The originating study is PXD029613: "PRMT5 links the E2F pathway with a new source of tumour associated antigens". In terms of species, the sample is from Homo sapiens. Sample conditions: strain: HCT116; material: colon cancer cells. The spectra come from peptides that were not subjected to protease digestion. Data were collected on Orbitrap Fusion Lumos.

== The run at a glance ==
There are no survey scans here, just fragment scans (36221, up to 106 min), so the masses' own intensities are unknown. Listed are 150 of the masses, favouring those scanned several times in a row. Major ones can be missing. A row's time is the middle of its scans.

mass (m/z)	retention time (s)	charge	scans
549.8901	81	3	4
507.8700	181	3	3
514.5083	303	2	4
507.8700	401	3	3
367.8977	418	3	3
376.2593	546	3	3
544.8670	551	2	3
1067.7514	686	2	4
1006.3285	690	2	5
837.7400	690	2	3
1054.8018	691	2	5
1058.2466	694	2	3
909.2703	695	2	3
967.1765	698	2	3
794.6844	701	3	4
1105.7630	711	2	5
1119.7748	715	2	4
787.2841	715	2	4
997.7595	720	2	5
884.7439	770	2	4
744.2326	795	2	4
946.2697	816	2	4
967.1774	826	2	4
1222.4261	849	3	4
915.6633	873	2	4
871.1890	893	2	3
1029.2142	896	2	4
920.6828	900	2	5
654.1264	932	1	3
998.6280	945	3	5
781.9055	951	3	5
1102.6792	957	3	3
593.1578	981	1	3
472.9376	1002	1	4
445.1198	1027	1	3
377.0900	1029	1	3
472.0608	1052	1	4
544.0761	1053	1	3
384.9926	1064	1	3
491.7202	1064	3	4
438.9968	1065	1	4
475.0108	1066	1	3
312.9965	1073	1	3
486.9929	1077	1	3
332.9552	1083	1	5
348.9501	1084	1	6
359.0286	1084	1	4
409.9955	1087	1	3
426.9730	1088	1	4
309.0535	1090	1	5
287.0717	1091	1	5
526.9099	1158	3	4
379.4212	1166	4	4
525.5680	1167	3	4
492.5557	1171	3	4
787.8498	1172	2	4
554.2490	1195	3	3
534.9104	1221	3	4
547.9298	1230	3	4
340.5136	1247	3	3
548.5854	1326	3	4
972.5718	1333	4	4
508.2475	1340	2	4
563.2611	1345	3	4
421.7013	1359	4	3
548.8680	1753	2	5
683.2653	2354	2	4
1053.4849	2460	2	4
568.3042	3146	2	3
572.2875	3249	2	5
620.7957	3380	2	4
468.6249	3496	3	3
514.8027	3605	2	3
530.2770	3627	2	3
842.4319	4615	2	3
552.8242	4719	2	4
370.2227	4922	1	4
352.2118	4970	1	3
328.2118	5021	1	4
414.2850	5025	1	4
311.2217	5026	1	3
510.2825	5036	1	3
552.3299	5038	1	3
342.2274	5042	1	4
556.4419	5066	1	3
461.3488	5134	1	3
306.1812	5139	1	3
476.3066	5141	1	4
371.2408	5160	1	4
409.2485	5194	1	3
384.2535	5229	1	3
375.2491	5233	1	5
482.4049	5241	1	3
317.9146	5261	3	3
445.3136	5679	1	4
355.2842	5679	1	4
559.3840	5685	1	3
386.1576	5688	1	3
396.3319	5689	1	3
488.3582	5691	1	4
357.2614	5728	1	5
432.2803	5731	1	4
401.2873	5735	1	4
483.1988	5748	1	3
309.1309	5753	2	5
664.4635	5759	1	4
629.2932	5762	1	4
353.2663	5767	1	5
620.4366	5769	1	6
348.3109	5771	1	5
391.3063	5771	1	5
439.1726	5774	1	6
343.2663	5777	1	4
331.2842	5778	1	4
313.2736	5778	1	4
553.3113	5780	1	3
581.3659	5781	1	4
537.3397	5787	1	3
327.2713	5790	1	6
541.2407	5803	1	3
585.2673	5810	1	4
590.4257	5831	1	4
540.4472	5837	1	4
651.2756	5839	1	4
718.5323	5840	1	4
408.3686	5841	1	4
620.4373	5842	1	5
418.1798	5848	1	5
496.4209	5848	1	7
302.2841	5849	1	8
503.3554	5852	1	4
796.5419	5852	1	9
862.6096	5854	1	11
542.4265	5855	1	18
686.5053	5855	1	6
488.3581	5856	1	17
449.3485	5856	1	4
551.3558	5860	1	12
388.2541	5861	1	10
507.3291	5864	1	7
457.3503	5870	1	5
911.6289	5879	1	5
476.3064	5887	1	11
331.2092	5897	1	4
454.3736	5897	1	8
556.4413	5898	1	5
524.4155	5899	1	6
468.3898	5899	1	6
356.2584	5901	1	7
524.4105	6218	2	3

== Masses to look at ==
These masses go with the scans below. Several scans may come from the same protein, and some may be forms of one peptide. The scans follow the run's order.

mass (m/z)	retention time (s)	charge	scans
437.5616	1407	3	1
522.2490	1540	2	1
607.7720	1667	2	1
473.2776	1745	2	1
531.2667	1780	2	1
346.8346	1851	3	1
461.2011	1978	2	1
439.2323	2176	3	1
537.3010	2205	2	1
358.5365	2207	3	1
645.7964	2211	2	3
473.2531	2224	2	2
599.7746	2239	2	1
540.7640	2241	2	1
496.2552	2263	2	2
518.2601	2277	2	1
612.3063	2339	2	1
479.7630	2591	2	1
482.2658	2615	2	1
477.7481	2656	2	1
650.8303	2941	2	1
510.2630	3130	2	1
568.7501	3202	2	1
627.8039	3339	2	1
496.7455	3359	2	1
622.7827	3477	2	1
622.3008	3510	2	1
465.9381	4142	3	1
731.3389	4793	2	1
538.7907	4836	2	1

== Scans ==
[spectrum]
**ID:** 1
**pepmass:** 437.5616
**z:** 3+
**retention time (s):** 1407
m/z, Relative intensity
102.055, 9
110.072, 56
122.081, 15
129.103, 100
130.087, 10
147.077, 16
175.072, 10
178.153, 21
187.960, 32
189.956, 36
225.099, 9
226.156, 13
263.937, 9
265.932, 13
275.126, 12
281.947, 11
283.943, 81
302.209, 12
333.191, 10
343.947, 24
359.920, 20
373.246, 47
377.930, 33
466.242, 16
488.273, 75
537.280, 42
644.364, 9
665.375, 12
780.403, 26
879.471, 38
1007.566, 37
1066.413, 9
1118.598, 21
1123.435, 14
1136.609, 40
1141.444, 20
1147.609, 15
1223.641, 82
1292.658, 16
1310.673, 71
Call: SSEKVDKAQRY
Probability correct: 99%
Protein: Phosphatidylinositol-3,5-bisphosphate 3-phosphatase MTMR14 (MTMR14, Q8NCE2)
Ion assignments:
1223.641  y10
1310.673  precursor
537.280  y4
1136.609  y9
879.471  y7
1007.566  y8
780.403  y6
1118.598  y9-18
466.242  y3
147.077  a2
665.375  y5
333.191  y5^2+
175.072  b2
102.055  immonium E

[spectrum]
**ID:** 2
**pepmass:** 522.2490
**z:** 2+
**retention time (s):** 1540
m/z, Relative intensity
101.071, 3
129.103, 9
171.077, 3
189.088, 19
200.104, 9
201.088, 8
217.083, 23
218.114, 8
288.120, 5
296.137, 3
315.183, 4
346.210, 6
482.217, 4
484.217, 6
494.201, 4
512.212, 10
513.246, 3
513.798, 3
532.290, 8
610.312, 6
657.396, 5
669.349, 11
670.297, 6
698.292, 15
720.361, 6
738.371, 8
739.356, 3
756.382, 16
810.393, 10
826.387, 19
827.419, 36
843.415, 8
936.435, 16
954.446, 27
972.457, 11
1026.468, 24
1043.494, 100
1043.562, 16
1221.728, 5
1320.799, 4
Call: SEASHWKQA
Probability correct: 99%
Protein: Protein arginine N-methyltransferase 9 (PRMT9, Q6P2P2)
Ion assignments:
1043.494  precursor
827.419  y7
954.446  b8
217.083  b2
189.088  a2
826.387  b7
756.382  y6
936.435  b8-18
698.292  b6
669.349  y5
512.212  b5
810.393  y7-17
200.104  y2-18
201.088  y2-17
738.371  y6-18
532.290  y4
218.114  y2
346.210  y3
670.297  a6
484.217  a5
288.120  b3
482.217  ASHW internal
494.201  b5-18
315.183  WK internal
101.071  immonium Q
513.246  precursor-18^2+
739.356  y6-17
296.137  ASH internal

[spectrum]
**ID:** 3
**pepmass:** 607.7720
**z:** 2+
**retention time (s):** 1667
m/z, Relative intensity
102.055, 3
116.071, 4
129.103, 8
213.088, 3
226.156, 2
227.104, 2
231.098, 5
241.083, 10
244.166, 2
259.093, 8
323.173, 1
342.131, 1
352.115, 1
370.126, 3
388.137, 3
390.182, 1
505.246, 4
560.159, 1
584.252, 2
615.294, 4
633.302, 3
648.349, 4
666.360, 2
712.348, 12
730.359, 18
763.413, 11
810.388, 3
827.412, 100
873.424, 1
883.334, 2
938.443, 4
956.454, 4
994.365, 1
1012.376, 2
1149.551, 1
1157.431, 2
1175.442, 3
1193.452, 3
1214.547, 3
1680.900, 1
Call: EEEPPQNM[+15.9949]KP
Probability correct: 99%
Protein: Eukaryotic translation initiation factor 2A (EIF2A, Q9BY44)
Ion assignments:
827.412  y7
730.359  y6
712.348  PPQNM[+15.9949]K internal
763.413  y7-64
241.083  b2-18
259.093  b2
231.098  a2
505.246  y4
116.071  y1
956.454  y8
615.294  PQNM[+15.9949]K internal
938.443  y8-18
388.137  b3
370.126  b3-18
102.055  a1
810.388  y7-17
633.302  y5
1214.547  precursor
227.104  EP internal
584.252  PPQNM[+15.9949] internal
666.360  y6-64
244.166  y2
226.156  y2-18
390.182  NM[+15.9949]K internal
323.173  PPQ internal

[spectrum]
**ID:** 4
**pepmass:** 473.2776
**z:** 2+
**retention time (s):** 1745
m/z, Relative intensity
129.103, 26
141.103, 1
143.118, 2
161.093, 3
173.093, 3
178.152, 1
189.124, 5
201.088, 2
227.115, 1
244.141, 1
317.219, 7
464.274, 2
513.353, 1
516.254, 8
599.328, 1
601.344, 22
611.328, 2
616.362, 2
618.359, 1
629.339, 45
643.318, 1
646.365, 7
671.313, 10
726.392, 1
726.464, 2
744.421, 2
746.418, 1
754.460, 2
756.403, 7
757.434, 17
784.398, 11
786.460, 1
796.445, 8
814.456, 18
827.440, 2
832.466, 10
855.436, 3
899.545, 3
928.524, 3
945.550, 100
Call: SRQGSIKGL
Probability correct: 99%
Protein: 28S rRNA (cytosine-C(5))-methyltransferase (NSUN5, Q96P11)
Ion assignments:
945.550  precursor
629.339  b6
601.344  a6
814.456  b8
757.434  b7
516.254  b5
796.445  b8-18
317.219  y3
189.124  y2
464.274  precursor-18^2+
611.328  b6-18
227.115  b2-17
786.460  a8
244.141  b2

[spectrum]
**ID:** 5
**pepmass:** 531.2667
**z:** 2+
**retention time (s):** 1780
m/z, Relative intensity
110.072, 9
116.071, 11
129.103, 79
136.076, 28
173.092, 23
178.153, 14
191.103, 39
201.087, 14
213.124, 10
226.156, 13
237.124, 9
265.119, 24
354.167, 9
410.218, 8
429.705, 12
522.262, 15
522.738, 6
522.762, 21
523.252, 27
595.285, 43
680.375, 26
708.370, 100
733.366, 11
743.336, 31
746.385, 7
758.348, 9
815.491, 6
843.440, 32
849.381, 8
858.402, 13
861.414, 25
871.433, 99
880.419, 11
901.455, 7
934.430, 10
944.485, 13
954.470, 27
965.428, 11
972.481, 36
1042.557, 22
Call: KEEHAIYTA
Probability correct: 99%
Protein: TERF1-interacting nuclear factor 2 (TINF2, Q9BSI4)
Ion assignments:
708.370  b6
871.433  b7
595.285  b5
191.103  y2
972.481  b8
843.440  a7
136.076  immonium Y
954.470  b8-18
680.375  a6
265.119  YT internal
173.092  y2-18
522.262  precursor-18^2+
944.485  a8
237.124  YT-28 internal
354.167  y3
110.072  immonium H

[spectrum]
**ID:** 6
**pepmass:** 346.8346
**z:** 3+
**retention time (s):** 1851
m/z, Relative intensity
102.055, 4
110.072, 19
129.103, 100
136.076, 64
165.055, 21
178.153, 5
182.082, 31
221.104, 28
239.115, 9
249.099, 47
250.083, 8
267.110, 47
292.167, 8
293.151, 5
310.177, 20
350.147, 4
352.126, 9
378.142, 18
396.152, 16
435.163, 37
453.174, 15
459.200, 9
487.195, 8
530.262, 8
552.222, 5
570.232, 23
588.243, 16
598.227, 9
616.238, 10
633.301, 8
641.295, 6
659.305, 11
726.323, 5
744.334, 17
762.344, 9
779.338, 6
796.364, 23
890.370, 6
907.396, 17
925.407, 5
Call: LEHEGYKY
Probability correct: 99%
Protein: Chromodomain-helicase-DNA-binding protein 4 (CHD4, Q14839)
Ion assignments:
136.076  immonium Y
182.082  y1
796.364  y6
310.177  y2
110.072  immonium H
378.142  EHE-18 internal
907.396  y7-18
396.152  EHE internal
453.174  EHEG internal
659.305  y5
487.195  HEGY internal
530.262  y4
292.167  y2-18
641.295  y5-18
779.338  y6-17
925.407  y7
293.151  y2-17
102.055  immonium E

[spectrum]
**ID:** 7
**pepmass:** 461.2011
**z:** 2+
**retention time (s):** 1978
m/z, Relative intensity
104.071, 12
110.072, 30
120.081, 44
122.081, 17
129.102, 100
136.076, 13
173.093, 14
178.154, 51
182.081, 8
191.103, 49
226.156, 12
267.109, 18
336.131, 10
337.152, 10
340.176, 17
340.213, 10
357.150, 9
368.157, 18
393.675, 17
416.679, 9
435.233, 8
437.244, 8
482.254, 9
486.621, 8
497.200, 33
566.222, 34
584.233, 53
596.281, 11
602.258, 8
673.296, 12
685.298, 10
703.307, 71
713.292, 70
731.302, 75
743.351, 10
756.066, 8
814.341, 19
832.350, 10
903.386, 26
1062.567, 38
Call: TEHESFTA
Probability correct: 99%
Protein: Ras-related protein Ral-B (RALB, P11234)
Ion assignments:
731.302  b6
703.307  a6
713.292  b6-18
584.233  b5
191.103  y2
120.081  immonium F
566.222  b5-18
497.200  b4
110.072  immonium H
814.341  b7-18
267.109  EH internal
368.157  b3
173.093  y2-18
673.296  y6-18
832.350  b7
337.152  y6-18^2+
416.679  b7^2+
357.150  b6-18^2+

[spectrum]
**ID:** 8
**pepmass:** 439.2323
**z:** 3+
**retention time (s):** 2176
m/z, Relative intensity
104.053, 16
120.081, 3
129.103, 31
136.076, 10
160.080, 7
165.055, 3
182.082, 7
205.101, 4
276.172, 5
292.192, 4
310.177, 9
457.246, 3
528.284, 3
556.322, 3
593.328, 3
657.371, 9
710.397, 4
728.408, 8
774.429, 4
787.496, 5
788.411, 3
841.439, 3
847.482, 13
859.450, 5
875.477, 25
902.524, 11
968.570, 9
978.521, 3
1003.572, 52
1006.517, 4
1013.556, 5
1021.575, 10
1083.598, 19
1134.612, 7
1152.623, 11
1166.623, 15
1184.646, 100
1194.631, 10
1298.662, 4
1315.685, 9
Call: MTDRVGKAFKY
Probability correct: 99%
Protein: AF4/FMR2 family member 1 (AFF1, P51825)
Ion assignments:
1184.646  y10
1083.598  y9
104.053  immonium M
136.076  immonium Y
968.570  y8
1315.685  precursor
310.177  y2
1134.612  b10
182.082  y1
859.450  b8
276.172  FK internal
1006.517  b9
205.101  a2
978.521  a9
120.081  immonium F
841.439  b8-18
788.411  b7
528.284  y4
457.246  y3

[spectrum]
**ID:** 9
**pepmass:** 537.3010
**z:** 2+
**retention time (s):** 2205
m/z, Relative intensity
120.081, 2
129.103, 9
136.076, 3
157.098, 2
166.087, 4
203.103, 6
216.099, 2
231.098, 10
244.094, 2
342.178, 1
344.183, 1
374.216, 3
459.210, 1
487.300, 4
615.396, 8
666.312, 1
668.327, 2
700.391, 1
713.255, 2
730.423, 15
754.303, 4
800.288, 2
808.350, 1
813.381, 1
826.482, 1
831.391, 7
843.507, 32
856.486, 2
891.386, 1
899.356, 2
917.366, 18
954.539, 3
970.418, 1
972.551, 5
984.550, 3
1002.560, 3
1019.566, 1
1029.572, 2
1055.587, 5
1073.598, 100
Call: TELDKIRQA
Probability correct: 99%
Protein: Cytoplasmic dynein 1 heavy chain 1 (DYNC1H1, Q14204)
Ion assignments:
1073.598  precursor
843.507  y7
730.423  y6
231.098  b2
615.396  y5
203.103  a2
972.551  y8
487.300  y4
374.216  y3
984.550  b8
954.539  y8-18
856.486  b7
459.210  b4
344.183  b3
826.482  y7-17
700.391  b6

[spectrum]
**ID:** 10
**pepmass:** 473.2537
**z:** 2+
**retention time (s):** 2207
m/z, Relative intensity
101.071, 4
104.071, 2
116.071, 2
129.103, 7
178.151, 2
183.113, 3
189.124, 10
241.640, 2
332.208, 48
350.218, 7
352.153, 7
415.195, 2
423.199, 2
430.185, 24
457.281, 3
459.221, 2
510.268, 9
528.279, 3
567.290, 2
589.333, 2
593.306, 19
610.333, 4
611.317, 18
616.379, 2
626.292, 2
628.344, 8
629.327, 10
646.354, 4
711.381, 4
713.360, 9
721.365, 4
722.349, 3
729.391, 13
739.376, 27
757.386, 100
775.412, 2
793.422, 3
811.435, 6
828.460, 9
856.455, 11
Call: EERITQVA
Probability correct: 99%
Protein: Chromodomain-helicase-DNA-binding protein 4 (CHD4, Q14839) (or a close relative)
Ion assignments:
757.386  b6
739.376  b6-18
611.317  b5-18
729.391  a6
856.455  b7
629.327  b5
189.124  y2
828.460  a7
510.268  b4-18
101.071  immonium Q
528.279  b4
415.195  b3

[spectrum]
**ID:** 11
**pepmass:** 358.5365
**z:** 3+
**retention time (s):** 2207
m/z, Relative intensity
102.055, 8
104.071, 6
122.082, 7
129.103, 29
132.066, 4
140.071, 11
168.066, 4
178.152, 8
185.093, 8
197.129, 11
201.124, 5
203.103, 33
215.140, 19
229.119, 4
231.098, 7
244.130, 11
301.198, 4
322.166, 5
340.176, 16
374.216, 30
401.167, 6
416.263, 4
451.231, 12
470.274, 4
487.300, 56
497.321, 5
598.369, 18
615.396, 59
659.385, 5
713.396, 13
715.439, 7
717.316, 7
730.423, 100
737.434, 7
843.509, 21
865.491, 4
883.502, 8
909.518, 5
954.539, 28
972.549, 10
Same neutral mass as scan 9, at another charge and at about the same time. Recurring here: scan 9's b2, y3, y4, y5, y6, y7 and y8.
Call: TELDKIRQA
Probability correct: 99%
Protein: Cytoplasmic dynein 1 heavy chain 1 (DYNC1H1, Q14204)
Ion assignments:
730.423  y6
615.396  y5
487.300  y4
203.103  a2
374.216  y3
954.539  y8-18
843.509  y7
598.369  y5-17
713.396  y6-17
244.130  DK internal
972.549  y8
102.055  immonium E
231.098  b2
201.124  LD-28 internal
470.274  y4-17
229.119  LD internal

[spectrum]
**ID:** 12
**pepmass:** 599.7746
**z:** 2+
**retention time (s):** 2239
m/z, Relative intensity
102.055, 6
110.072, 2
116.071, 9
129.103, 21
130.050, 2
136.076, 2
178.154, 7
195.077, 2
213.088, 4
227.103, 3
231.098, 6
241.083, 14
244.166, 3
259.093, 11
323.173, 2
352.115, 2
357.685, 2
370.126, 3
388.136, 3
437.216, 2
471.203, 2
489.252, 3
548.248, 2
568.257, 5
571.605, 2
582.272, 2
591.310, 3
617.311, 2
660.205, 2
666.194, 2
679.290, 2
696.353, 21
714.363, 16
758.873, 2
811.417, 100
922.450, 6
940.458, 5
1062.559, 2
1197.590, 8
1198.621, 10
Compared with scan 3, this peptide measures about 15.99 Da lighter. The peaks in common include that scan's b2, b3, y1 and y2. Moved by the same mass: scan 3's y4 to 489.252, y5 to 617.311, y6 to 714.363, y7 to 811.417, y8 to 940.458.
Call: EEEPPQNMKP
Probability correct: 99%
Protein: Eukaryotic translation initiation factor 2A (EIF2A, Q9BY44)
Ion assignments:
811.417  y7
696.353  PPQNMK internal
714.363  y6
241.083  b2-18
259.093  b2
116.071  y1
102.055  a1
231.098  a2
922.450  y8-18
568.257  PPQNM internal
940.458  y8
244.166  y2
489.252  y4
388.136  b3
227.103  EP internal
370.126  b3-18
471.203  PQNM internal
323.173  PPQ internal
617.311  y5
437.216  PPQN internal
357.685  y6^2+

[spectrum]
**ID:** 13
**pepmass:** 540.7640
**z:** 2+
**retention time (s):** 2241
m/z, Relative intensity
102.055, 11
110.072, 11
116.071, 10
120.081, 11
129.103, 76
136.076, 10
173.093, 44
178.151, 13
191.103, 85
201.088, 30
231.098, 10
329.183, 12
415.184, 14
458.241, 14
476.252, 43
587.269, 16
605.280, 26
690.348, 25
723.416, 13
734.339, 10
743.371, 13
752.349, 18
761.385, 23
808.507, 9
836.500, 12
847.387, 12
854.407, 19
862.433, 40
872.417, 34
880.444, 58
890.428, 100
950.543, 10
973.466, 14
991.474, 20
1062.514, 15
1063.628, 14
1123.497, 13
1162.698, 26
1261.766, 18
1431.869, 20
Call: AEKFPSTETA
Probability correct: 99%
Protein: Protein PRRC2C (PRRC2C, Q9Y520)
Ion assignments:
890.428  b8
191.103  y2
880.444  y8
173.093  a2
476.252  b4
862.433  y8-18
872.417  b8-18
201.088  b2
605.280  y6
761.385  b7
991.474  b9
752.349  y7
587.269  y6-18
415.184  PSTE internal
458.241  b4-18
973.466  b9-18
743.371  b7-18
329.183  b3
102.055  immonium E
120.081  immonium F
734.339  y7-18
231.098  TE internal

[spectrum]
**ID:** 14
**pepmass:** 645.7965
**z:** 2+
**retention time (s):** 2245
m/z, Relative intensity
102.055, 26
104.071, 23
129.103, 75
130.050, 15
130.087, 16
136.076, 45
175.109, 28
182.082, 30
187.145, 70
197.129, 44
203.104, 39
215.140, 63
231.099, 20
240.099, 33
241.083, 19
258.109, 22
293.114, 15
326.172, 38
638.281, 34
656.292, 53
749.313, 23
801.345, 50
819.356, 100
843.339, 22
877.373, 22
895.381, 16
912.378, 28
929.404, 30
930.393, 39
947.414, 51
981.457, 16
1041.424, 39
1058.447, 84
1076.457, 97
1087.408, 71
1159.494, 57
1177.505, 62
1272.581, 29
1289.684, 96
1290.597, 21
Call: unassigned

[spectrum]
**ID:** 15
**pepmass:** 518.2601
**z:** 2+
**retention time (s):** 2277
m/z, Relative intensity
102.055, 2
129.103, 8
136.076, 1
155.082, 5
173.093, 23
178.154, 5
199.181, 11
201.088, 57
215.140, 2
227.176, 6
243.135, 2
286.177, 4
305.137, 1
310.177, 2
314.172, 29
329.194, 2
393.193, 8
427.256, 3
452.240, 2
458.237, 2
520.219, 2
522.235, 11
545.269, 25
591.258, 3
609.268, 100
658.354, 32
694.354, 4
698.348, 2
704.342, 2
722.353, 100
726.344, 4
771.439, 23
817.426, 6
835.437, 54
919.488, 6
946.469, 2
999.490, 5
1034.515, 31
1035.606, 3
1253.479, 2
Call: AEILSEM[+15.9949]RA
Probability correct: 99%
Protein: 2'-5'-oligoadenylate synthase 3 (OAS3, Q9Y6K5)
Ion assignments:
609.268  y5
722.353  y6
201.088  b2
835.437  y7
658.354  y6-64
314.172  b3
545.269  y5-64
771.439  y7-64
173.093  a2
522.235  y4
199.181  IL-28 internal
393.193  y3
817.426  y7-18
227.176  IL internal
286.177  a3
427.256  b4
591.258  y5-18
458.237  y4-64
946.469  b8
704.342  y6-18
102.055  immonium E
215.140  EI-28 internal
520.219  SEM[+15.9949]R internal
329.194  y3-64
243.135  EI internal
305.137  y5^2+

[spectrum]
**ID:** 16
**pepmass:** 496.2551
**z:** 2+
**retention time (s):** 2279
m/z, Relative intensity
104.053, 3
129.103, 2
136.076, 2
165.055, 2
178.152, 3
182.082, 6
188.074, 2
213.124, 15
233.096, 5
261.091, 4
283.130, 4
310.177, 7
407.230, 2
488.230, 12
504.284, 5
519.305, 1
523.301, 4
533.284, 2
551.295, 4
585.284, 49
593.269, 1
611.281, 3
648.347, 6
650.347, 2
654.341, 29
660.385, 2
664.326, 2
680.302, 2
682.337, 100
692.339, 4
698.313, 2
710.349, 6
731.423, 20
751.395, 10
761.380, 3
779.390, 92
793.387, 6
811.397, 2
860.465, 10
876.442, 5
Call: RPM[+15.9949]SPPPPP
Probability correct: 99%
Protein: Neurogenic locus notch homolog protein 3 (NOTCH3, Q9UM47)
Ion assignments:
682.337  b6
779.390  b7
585.284  b5
654.341  a6
213.124  y2
488.230  b4
751.395  a7
310.177  y3
504.284  y5
876.442  b8
761.380  b7-18
104.053  immonium M
407.230  y4
664.326  b6-18

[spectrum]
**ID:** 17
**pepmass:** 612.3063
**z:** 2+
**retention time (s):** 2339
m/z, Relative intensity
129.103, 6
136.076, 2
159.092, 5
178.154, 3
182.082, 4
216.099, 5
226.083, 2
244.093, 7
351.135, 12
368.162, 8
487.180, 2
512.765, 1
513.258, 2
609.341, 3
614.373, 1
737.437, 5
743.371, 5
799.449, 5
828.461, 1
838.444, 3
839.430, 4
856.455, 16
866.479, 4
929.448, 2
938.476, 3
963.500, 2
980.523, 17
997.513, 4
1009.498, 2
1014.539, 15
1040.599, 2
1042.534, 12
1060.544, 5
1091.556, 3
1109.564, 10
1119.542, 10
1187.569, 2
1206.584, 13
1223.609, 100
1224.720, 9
Call: NENEKKIWY
Probability correct: 99%
Protein: Nucleosome-remodeling factor subunit BPTF (BPTF, Q12830)
Ion assignments:
1223.609  precursor
980.523  y7
856.455  b7
1014.539  a8
1042.534  b8
1109.564  y8
368.162  y2
244.093  b2
216.099  a2
743.371  b6
159.092  immonium W
737.437  y5
182.082  y1
839.430  b7-17
866.479  y6
1091.556  y8-18
609.341  y4
838.444  b7-18
226.083  b2-18
487.180  b4
963.500  y7-17
513.258  b8-17^2+
136.076  immonium Y
828.461  a7
512.765  b8-18^2+

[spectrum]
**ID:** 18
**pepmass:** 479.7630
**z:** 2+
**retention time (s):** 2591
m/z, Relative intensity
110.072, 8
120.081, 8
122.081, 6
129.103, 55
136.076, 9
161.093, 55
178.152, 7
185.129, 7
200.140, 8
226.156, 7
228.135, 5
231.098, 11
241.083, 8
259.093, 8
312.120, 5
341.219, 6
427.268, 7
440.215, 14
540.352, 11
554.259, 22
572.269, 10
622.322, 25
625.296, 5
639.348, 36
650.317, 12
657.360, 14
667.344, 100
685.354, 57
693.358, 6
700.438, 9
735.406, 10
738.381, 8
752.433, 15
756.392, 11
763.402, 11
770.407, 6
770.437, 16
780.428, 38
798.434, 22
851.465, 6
Call: EEAKNILAA
Probability correct: 99%
Protein: Dual specificity protein phosphatase 22 (DUSP22, Q9NRW4)
Ion assignments:
667.344  b6-18
685.354  b6
161.093  y2
780.428  b7-18
554.259  b5-18
798.434  b7
440.215  b4-18
657.360  a6
231.098  a2
572.269  b5
700.438  y7
200.140  AK internal
241.083  b2-18
259.093  b2
427.268  AKNI internal
185.129  LA internal
341.219  NIL internal
851.465  b8-18
312.120  b3-18
228.135  NI internal

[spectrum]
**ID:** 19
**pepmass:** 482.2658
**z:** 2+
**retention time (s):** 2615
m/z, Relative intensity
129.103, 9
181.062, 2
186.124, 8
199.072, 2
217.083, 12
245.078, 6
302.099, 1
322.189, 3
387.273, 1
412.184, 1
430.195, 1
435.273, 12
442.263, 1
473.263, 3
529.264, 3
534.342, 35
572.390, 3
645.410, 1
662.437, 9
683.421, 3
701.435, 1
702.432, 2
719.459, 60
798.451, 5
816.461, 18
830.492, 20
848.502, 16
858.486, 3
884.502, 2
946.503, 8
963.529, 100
Call: DEGKVIRF
Probability correct: 99%
Protein: Zinc finger RNA-binding protein (ZFR, Q96KR1)
Ion assignments:
963.529  precursor
719.459  y6
534.342  y4
830.492  y7-18
848.502  y7
435.273  y3
217.083  a2
662.437  y5
186.124  GK internal
245.078  b2
798.451  b7
322.189  y2
473.263  precursor-18^2+
529.264  b5
702.432  y6-17
645.410  y5-17
430.195  b4
302.099  b3
412.184  b4-18

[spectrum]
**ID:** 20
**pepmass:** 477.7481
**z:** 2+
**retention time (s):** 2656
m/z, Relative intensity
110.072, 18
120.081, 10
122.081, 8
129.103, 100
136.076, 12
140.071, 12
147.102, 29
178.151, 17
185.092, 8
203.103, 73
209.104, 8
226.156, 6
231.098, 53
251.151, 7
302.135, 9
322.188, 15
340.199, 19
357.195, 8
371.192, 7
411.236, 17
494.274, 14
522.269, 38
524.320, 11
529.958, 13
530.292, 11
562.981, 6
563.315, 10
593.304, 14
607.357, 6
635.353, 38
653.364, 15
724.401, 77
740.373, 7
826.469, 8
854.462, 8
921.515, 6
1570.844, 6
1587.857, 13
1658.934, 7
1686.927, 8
Call: TEAEIAHIA
Probability correct: 99%
Protein: Flotillin-1 (FLOT1, O75955)
Ion assignments:
724.401  y7
203.103  a2
231.098  b2
635.353  y6-18
340.199  y3
110.072  immonium H
411.236  y4
653.364  y6
322.188  y3-18
524.320  y5
302.135  b3
209.104  AH internal
251.151  HI internal

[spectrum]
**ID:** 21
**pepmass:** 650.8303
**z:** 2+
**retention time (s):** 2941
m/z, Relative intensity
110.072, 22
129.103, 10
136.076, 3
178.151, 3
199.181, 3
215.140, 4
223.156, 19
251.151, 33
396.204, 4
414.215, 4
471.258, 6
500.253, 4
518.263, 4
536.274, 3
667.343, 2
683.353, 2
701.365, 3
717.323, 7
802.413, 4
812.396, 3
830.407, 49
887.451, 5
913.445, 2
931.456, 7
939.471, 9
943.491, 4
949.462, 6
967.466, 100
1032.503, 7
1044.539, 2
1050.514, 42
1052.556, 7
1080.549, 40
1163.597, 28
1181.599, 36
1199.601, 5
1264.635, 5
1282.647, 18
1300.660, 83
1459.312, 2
Call: HLYSSIEHLTT
Probability correct: 99%
Protein: E3 ubiquitin-protein ligase HUWE1 (HUWE1, Q7Z6Z7)
Ion assignments:
967.466  b8
1300.660  precursor
830.407  b7
1050.514  y9
1080.549  b9
1181.599  b10
251.151  b2
1163.597  y10
110.072  immonium H
223.156  a2
939.471  a8
1032.503  y9-18
1052.556  a9
949.462  b8-18
471.258  y4
887.451  y8
414.215  b3
802.413  a7
215.140  LT internal
396.204  b3-18
701.365  b6
136.076  immonium Y
812.396  b7-18
683.353  b6-18

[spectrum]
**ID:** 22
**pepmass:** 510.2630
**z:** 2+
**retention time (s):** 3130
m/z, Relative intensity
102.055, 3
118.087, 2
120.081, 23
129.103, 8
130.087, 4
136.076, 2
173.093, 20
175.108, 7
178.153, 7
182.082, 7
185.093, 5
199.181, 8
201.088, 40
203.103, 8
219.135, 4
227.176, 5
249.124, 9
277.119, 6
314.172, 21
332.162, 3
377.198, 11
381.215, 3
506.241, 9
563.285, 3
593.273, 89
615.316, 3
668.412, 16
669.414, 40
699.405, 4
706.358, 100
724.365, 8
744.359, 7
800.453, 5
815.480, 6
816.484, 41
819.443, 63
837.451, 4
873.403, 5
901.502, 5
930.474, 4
Against scan 15, this peptide measures about 15.99 Da lighter. The peaks in common include that scan's b2 and b3. Shifted by that mass: scan 15's b8 to 930.474, y3 to 377.198, y4 to 506.241, y5 to 593.273, y6 to 706.358.
Call: AEILSEMRA
Probability correct: 99%
Protein: 2'-5'-oligoadenylate synthase 3 (OAS3, Q9Y6K5)
Ion assignments:
706.358  y6
593.273  y5
819.443  y7
201.088  b2
314.172  b3
173.093  a2
377.198  y3
506.241  y4
199.181  IL-28 internal
227.176  IL internal
930.474  b8
102.055  immonium E

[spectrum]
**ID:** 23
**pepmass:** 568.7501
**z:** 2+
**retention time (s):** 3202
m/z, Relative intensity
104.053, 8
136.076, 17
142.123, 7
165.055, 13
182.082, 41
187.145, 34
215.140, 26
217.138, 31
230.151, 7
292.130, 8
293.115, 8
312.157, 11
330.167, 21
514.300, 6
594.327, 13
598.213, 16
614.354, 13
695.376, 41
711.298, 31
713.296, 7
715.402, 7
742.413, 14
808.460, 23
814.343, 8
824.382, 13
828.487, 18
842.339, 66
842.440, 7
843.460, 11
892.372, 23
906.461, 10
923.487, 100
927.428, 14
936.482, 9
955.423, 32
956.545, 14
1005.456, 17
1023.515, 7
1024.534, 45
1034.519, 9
Call: MLDSHEELY
Probability correct: 99%
Protein: Cytoplasmic dynein 1 heavy chain 1 (DYNC1H1, Q14204)
Ion assignments:
842.339  b7
182.082  y1
955.423  b8
217.138  a2
892.372  y7
136.076  immonium Y
1005.456  y8
927.428  a8
104.053  immonium M
814.343  a7
713.296  b6
Further peaks fit a co-eluting peptide: LTDITKGVQY, 2+, precursor 569.31. Ions: b2 215.140, b3 330.167, y5 594.327, y6 695.376, y7 808.460, b8 828.487, y8 923.487, b9 956.545, y9 1024.534

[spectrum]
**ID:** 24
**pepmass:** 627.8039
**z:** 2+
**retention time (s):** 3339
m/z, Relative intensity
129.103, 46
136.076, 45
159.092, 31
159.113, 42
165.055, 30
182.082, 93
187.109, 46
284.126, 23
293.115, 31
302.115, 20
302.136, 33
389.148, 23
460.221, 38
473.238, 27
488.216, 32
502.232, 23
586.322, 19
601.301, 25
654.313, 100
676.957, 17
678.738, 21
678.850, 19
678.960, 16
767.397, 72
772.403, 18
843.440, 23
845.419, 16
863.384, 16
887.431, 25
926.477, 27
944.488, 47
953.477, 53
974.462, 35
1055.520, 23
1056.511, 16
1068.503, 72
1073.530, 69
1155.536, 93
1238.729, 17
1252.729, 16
Call: VSDWIKNTEY
Probability correct: 99%
Protein: E3 ubiquitin-protein ligase HACE1 (HACE1, Q8IYU2)
Ion assignments:
654.313  y5
182.082  y1
1155.536  y9
767.397  y6
1068.503  y8
1073.530  b9
953.477  y7
944.488  b8
187.109  b2
136.076  immonium Y
159.113  a2
460.221  a4
302.136  b3
488.216  b4
159.092  immonium W
293.115  y2-18
926.477  b8-18
473.238  KNTE internal
601.301  b5
389.148  SDW internal
1055.520  b9-18
502.232  SDWI internal
284.126  b3-18
843.440  b7
302.115  DW internal
1056.511  b9-17

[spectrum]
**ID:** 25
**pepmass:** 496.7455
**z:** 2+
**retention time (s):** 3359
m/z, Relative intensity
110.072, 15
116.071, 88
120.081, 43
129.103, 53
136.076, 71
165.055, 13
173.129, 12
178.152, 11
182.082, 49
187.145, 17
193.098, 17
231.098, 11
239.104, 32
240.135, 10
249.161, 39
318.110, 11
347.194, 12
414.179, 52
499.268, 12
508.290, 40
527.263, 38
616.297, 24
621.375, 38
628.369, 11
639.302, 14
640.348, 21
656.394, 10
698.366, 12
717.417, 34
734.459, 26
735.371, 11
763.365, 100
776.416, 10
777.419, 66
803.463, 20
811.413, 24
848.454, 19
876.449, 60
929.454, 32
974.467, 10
Call: FEHILNGY
Probability correct: 99%
Protein: WD repeat-containing protein 43 (WDR43, Q15061)
Ion assignments:
136.076  immonium Y
414.179  b3
182.082  y1
120.081  immonium F
527.263  b4
239.104  y2
811.413  b7
640.348  b5
110.072  immonium H
499.268  a4

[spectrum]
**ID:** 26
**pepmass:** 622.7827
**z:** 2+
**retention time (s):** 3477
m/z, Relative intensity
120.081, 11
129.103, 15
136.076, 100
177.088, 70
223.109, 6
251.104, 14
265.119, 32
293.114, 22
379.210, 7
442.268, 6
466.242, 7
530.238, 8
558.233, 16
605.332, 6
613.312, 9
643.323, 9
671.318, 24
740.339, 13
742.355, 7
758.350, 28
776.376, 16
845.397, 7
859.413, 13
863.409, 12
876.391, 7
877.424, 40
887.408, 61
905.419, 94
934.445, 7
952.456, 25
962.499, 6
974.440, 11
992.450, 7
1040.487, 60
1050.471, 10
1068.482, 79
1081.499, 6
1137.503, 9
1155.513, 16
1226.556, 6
Call: YEAGHLSFYSA
Probability correct: 99%
Protein: E3 ubiquitin-protein ligase TRIM11 (TRIM11, Q96F44)
Ion assignments:
136.076  immonium Y
905.419  b8
1068.482  b9
177.088  y2
887.408  b8-18
1040.487  a9
877.424  a8
265.119  a2
758.350  b7
952.456  y9
671.318  b6
293.114  b2
558.233  b5
1155.513  b10
251.104  YS internal
740.339  b7-18
863.409  y8-18
120.081  immonium F
1050.471  b9-18
643.323  a6
1137.503  b10-18
530.238  a5
379.210  AGHL internal
934.445  y9-18
1081.499  y10
223.109  YS-28 internal

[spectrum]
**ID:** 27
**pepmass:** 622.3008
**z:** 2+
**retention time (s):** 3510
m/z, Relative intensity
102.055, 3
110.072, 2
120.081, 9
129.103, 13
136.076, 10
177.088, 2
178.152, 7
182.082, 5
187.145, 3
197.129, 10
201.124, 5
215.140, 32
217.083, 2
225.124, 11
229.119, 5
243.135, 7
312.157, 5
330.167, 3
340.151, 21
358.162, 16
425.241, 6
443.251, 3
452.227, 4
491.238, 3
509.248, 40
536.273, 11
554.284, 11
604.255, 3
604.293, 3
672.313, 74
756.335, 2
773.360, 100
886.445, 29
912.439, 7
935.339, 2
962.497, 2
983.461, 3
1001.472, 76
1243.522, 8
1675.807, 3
Call: ELDLTYGNRY
Probability correct: 99%
Protein: Glucose-6-phosphate 1-dehydrogenase (G6PD, P11413)
Ion assignments:
773.360  y6
1001.472  y8
672.313  y5
509.248  y4
215.140  a2
886.445  y7
340.151  b3-18
358.162  b3
554.284  b5-18
225.124  b2-18
136.076  immonium Y
243.135  b2
182.082  y1
201.124  LD-28 internal
229.119  LD internal
452.227  y3
330.167  a3
491.238  y4-18
102.055  a1
443.251  LDLT internal
983.461  y8-18
756.335  y6-17

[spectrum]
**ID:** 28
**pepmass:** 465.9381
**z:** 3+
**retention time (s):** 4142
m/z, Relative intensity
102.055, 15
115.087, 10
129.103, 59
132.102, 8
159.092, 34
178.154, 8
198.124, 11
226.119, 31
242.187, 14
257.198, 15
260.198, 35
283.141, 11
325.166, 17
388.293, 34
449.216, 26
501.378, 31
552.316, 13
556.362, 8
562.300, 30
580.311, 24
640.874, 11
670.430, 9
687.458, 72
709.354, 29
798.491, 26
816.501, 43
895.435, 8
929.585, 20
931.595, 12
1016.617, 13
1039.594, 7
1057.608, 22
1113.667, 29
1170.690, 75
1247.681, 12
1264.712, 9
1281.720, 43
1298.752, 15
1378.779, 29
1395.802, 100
Call: PQGPSLEWLKKL
Probability correct: 99%
Protein: NADH dehydrogenase [ubiquinone] 1 alpha subcomplex subunit 3 (NDUFA3, O95167)
Ion assignments:
1395.802  precursor
1170.690  y10
687.458  y5
1281.720  y11-17
816.501  y6
260.198  y2
388.293  y3
159.092  immonium W
226.119  b2
501.378  y4
562.300  b6-18
709.354  b7
1113.667  y9
798.491  y6-18
449.216  b5-18
580.311  b6
929.585  y7
257.198  KK internal
102.055  immonium E
1298.752  y11
242.187  y2-18
1016.617  y8
552.316  a6
1247.681  b11-17
283.141  b3
198.124  a2
640.874  y11-18^2+
670.430  y5-17
1264.712  b11
556.362  WLKK internal
895.435  b8
132.102  y1

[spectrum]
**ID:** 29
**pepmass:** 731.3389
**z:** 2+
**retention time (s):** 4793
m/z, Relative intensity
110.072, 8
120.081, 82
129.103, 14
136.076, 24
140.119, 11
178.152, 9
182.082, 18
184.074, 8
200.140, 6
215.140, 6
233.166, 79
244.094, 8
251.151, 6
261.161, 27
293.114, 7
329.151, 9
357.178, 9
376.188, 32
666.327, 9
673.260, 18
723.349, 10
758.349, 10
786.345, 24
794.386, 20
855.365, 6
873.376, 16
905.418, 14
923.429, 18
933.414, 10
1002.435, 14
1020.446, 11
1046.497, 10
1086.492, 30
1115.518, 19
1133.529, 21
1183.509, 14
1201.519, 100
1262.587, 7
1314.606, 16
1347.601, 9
Call: FLDYEAGHLSFY
Probability correct: 99%
Protein: E3 ubiquitin-protein ligase TRIM11 (TRIM11, Q96F44)
Ion assignments:
1201.519  y10
120.081  immonium F
233.166  a2
376.188  b3
1086.492  y9
261.161  b2
136.076  immonium Y
1133.529  b10
794.386  y7
1115.518  b10-18
182.082  y1
923.429  y8
1314.606  y11
1183.509  y10-18
905.418  y8-18
1046.497  b9
723.349  y6
933.414  b8
329.151  y2
666.327  y5
110.072  immonium H
293.114  YE internal
1262.587  b11-18
251.151  HL internal

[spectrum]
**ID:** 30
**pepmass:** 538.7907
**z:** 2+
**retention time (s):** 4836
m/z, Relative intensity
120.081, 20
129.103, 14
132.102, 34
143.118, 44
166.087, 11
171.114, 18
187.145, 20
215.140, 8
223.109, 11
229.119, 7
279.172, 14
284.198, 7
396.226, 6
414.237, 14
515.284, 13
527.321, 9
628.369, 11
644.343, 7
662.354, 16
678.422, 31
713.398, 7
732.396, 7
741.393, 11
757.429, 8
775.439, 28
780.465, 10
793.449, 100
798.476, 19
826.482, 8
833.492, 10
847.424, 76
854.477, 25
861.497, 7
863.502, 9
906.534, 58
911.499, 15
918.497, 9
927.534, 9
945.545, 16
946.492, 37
Call: NEIRDLLGF
Probability correct: 90%
Protein: Short transient receptor potential channel 1 (TRPC1, P48995)
Ion assignments:
854.477  b7
120.081  immonium F
911.499  b8
741.393  b6
166.087  y1
223.109  y2
833.492  y7
826.482  a7
713.398  a6

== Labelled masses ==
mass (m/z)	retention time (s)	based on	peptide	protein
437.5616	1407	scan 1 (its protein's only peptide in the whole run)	SSEKVDKAQRY	MTMR14 (rests on one peptide)
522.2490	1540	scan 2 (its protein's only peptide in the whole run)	SEASHWKQA	PRMT9 (rests on one peptide)
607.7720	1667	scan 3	EEEPPQNM[+15.9949]KP	EIF2A
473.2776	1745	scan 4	SRQGSIKGL	NSUN5
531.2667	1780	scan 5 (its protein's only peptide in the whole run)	KEEHAIYTA	TINF2 (rests on one peptide)
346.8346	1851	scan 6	LEHEGYKY	CHD4
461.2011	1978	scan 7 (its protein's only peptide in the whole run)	TEHESFTA	RALB (rests on one peptide)
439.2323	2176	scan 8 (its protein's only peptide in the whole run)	MTDRVGKAFKY	AFF1 (rests on one peptide)
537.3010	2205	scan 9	TELDKIRQA	DYNC1H1
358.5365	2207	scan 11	TELDKIRQA	DYNC1H1
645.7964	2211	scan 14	unknown	-
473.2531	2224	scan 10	EERITQVA	CHD4 (or a close relative)
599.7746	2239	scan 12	EEEPPQNMKP	EIF2A
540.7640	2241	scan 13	AEKFPSTETA	PRRC2C
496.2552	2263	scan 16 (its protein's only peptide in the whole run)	RPM[+15.9949]SPPPPP	NOTCH3 (rests on one peptide)
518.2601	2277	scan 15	AEILSEM[+15.9949]RA	OAS3
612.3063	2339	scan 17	NENEKKIWY	BPTF
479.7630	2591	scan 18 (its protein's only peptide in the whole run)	EEAKNILAA	DUSP22 (rests on one peptide)
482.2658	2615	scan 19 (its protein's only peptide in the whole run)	DEGKVIRF	ZFR (rests on one peptide)
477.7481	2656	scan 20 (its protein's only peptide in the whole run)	TEAEIAHIA	FLOT1 (rests on one peptide)
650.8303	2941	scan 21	HLYSSIEHLTT	HUWE1
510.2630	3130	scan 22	AEILSEMRA	OAS3
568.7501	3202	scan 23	MLDSHEELY	DYNC1H1
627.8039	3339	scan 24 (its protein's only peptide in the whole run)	VSDWIKNTEY	HACE1 (rests on one peptide)
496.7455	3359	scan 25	FEHILNGY	WDR43
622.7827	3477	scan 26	YEAGHLSFYSA	TRIM11
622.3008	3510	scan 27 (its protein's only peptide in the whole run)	ELDLTYGNRY	G6PD (rests on one peptide)
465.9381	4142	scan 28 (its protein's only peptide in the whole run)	PQGPSLEWLKKL	NDUFA3 (rests on one peptide)
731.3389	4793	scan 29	FLDYEAGHLSFY	TRIM11
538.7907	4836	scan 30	NEIRDLLGF	TRPC1

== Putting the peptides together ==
- Scans 6 and 10: 2 peptides of Chromodomain-helicase-DNA-binding protein 4 (CHD4, Q14839). These scans cover residues 1086-1093 and 1181-1188 of its 1912 residues. 1 of the peptides could also come from a close relative.
- Scans 9, 11 and 23: 2 peptides of Cytoplasmic dynein 1 heavy chain 1 (DYNC1H1, Q14204). These scans cover residues 348-356 and 3043-3051 of its 4646 residues.
- Scans 26 and 29: 2 peptides of E3 ubiquitin-protein ligase TRIM11 (TRIM11, Q96F44). These scans cover residues 407-420 of its 468 residues.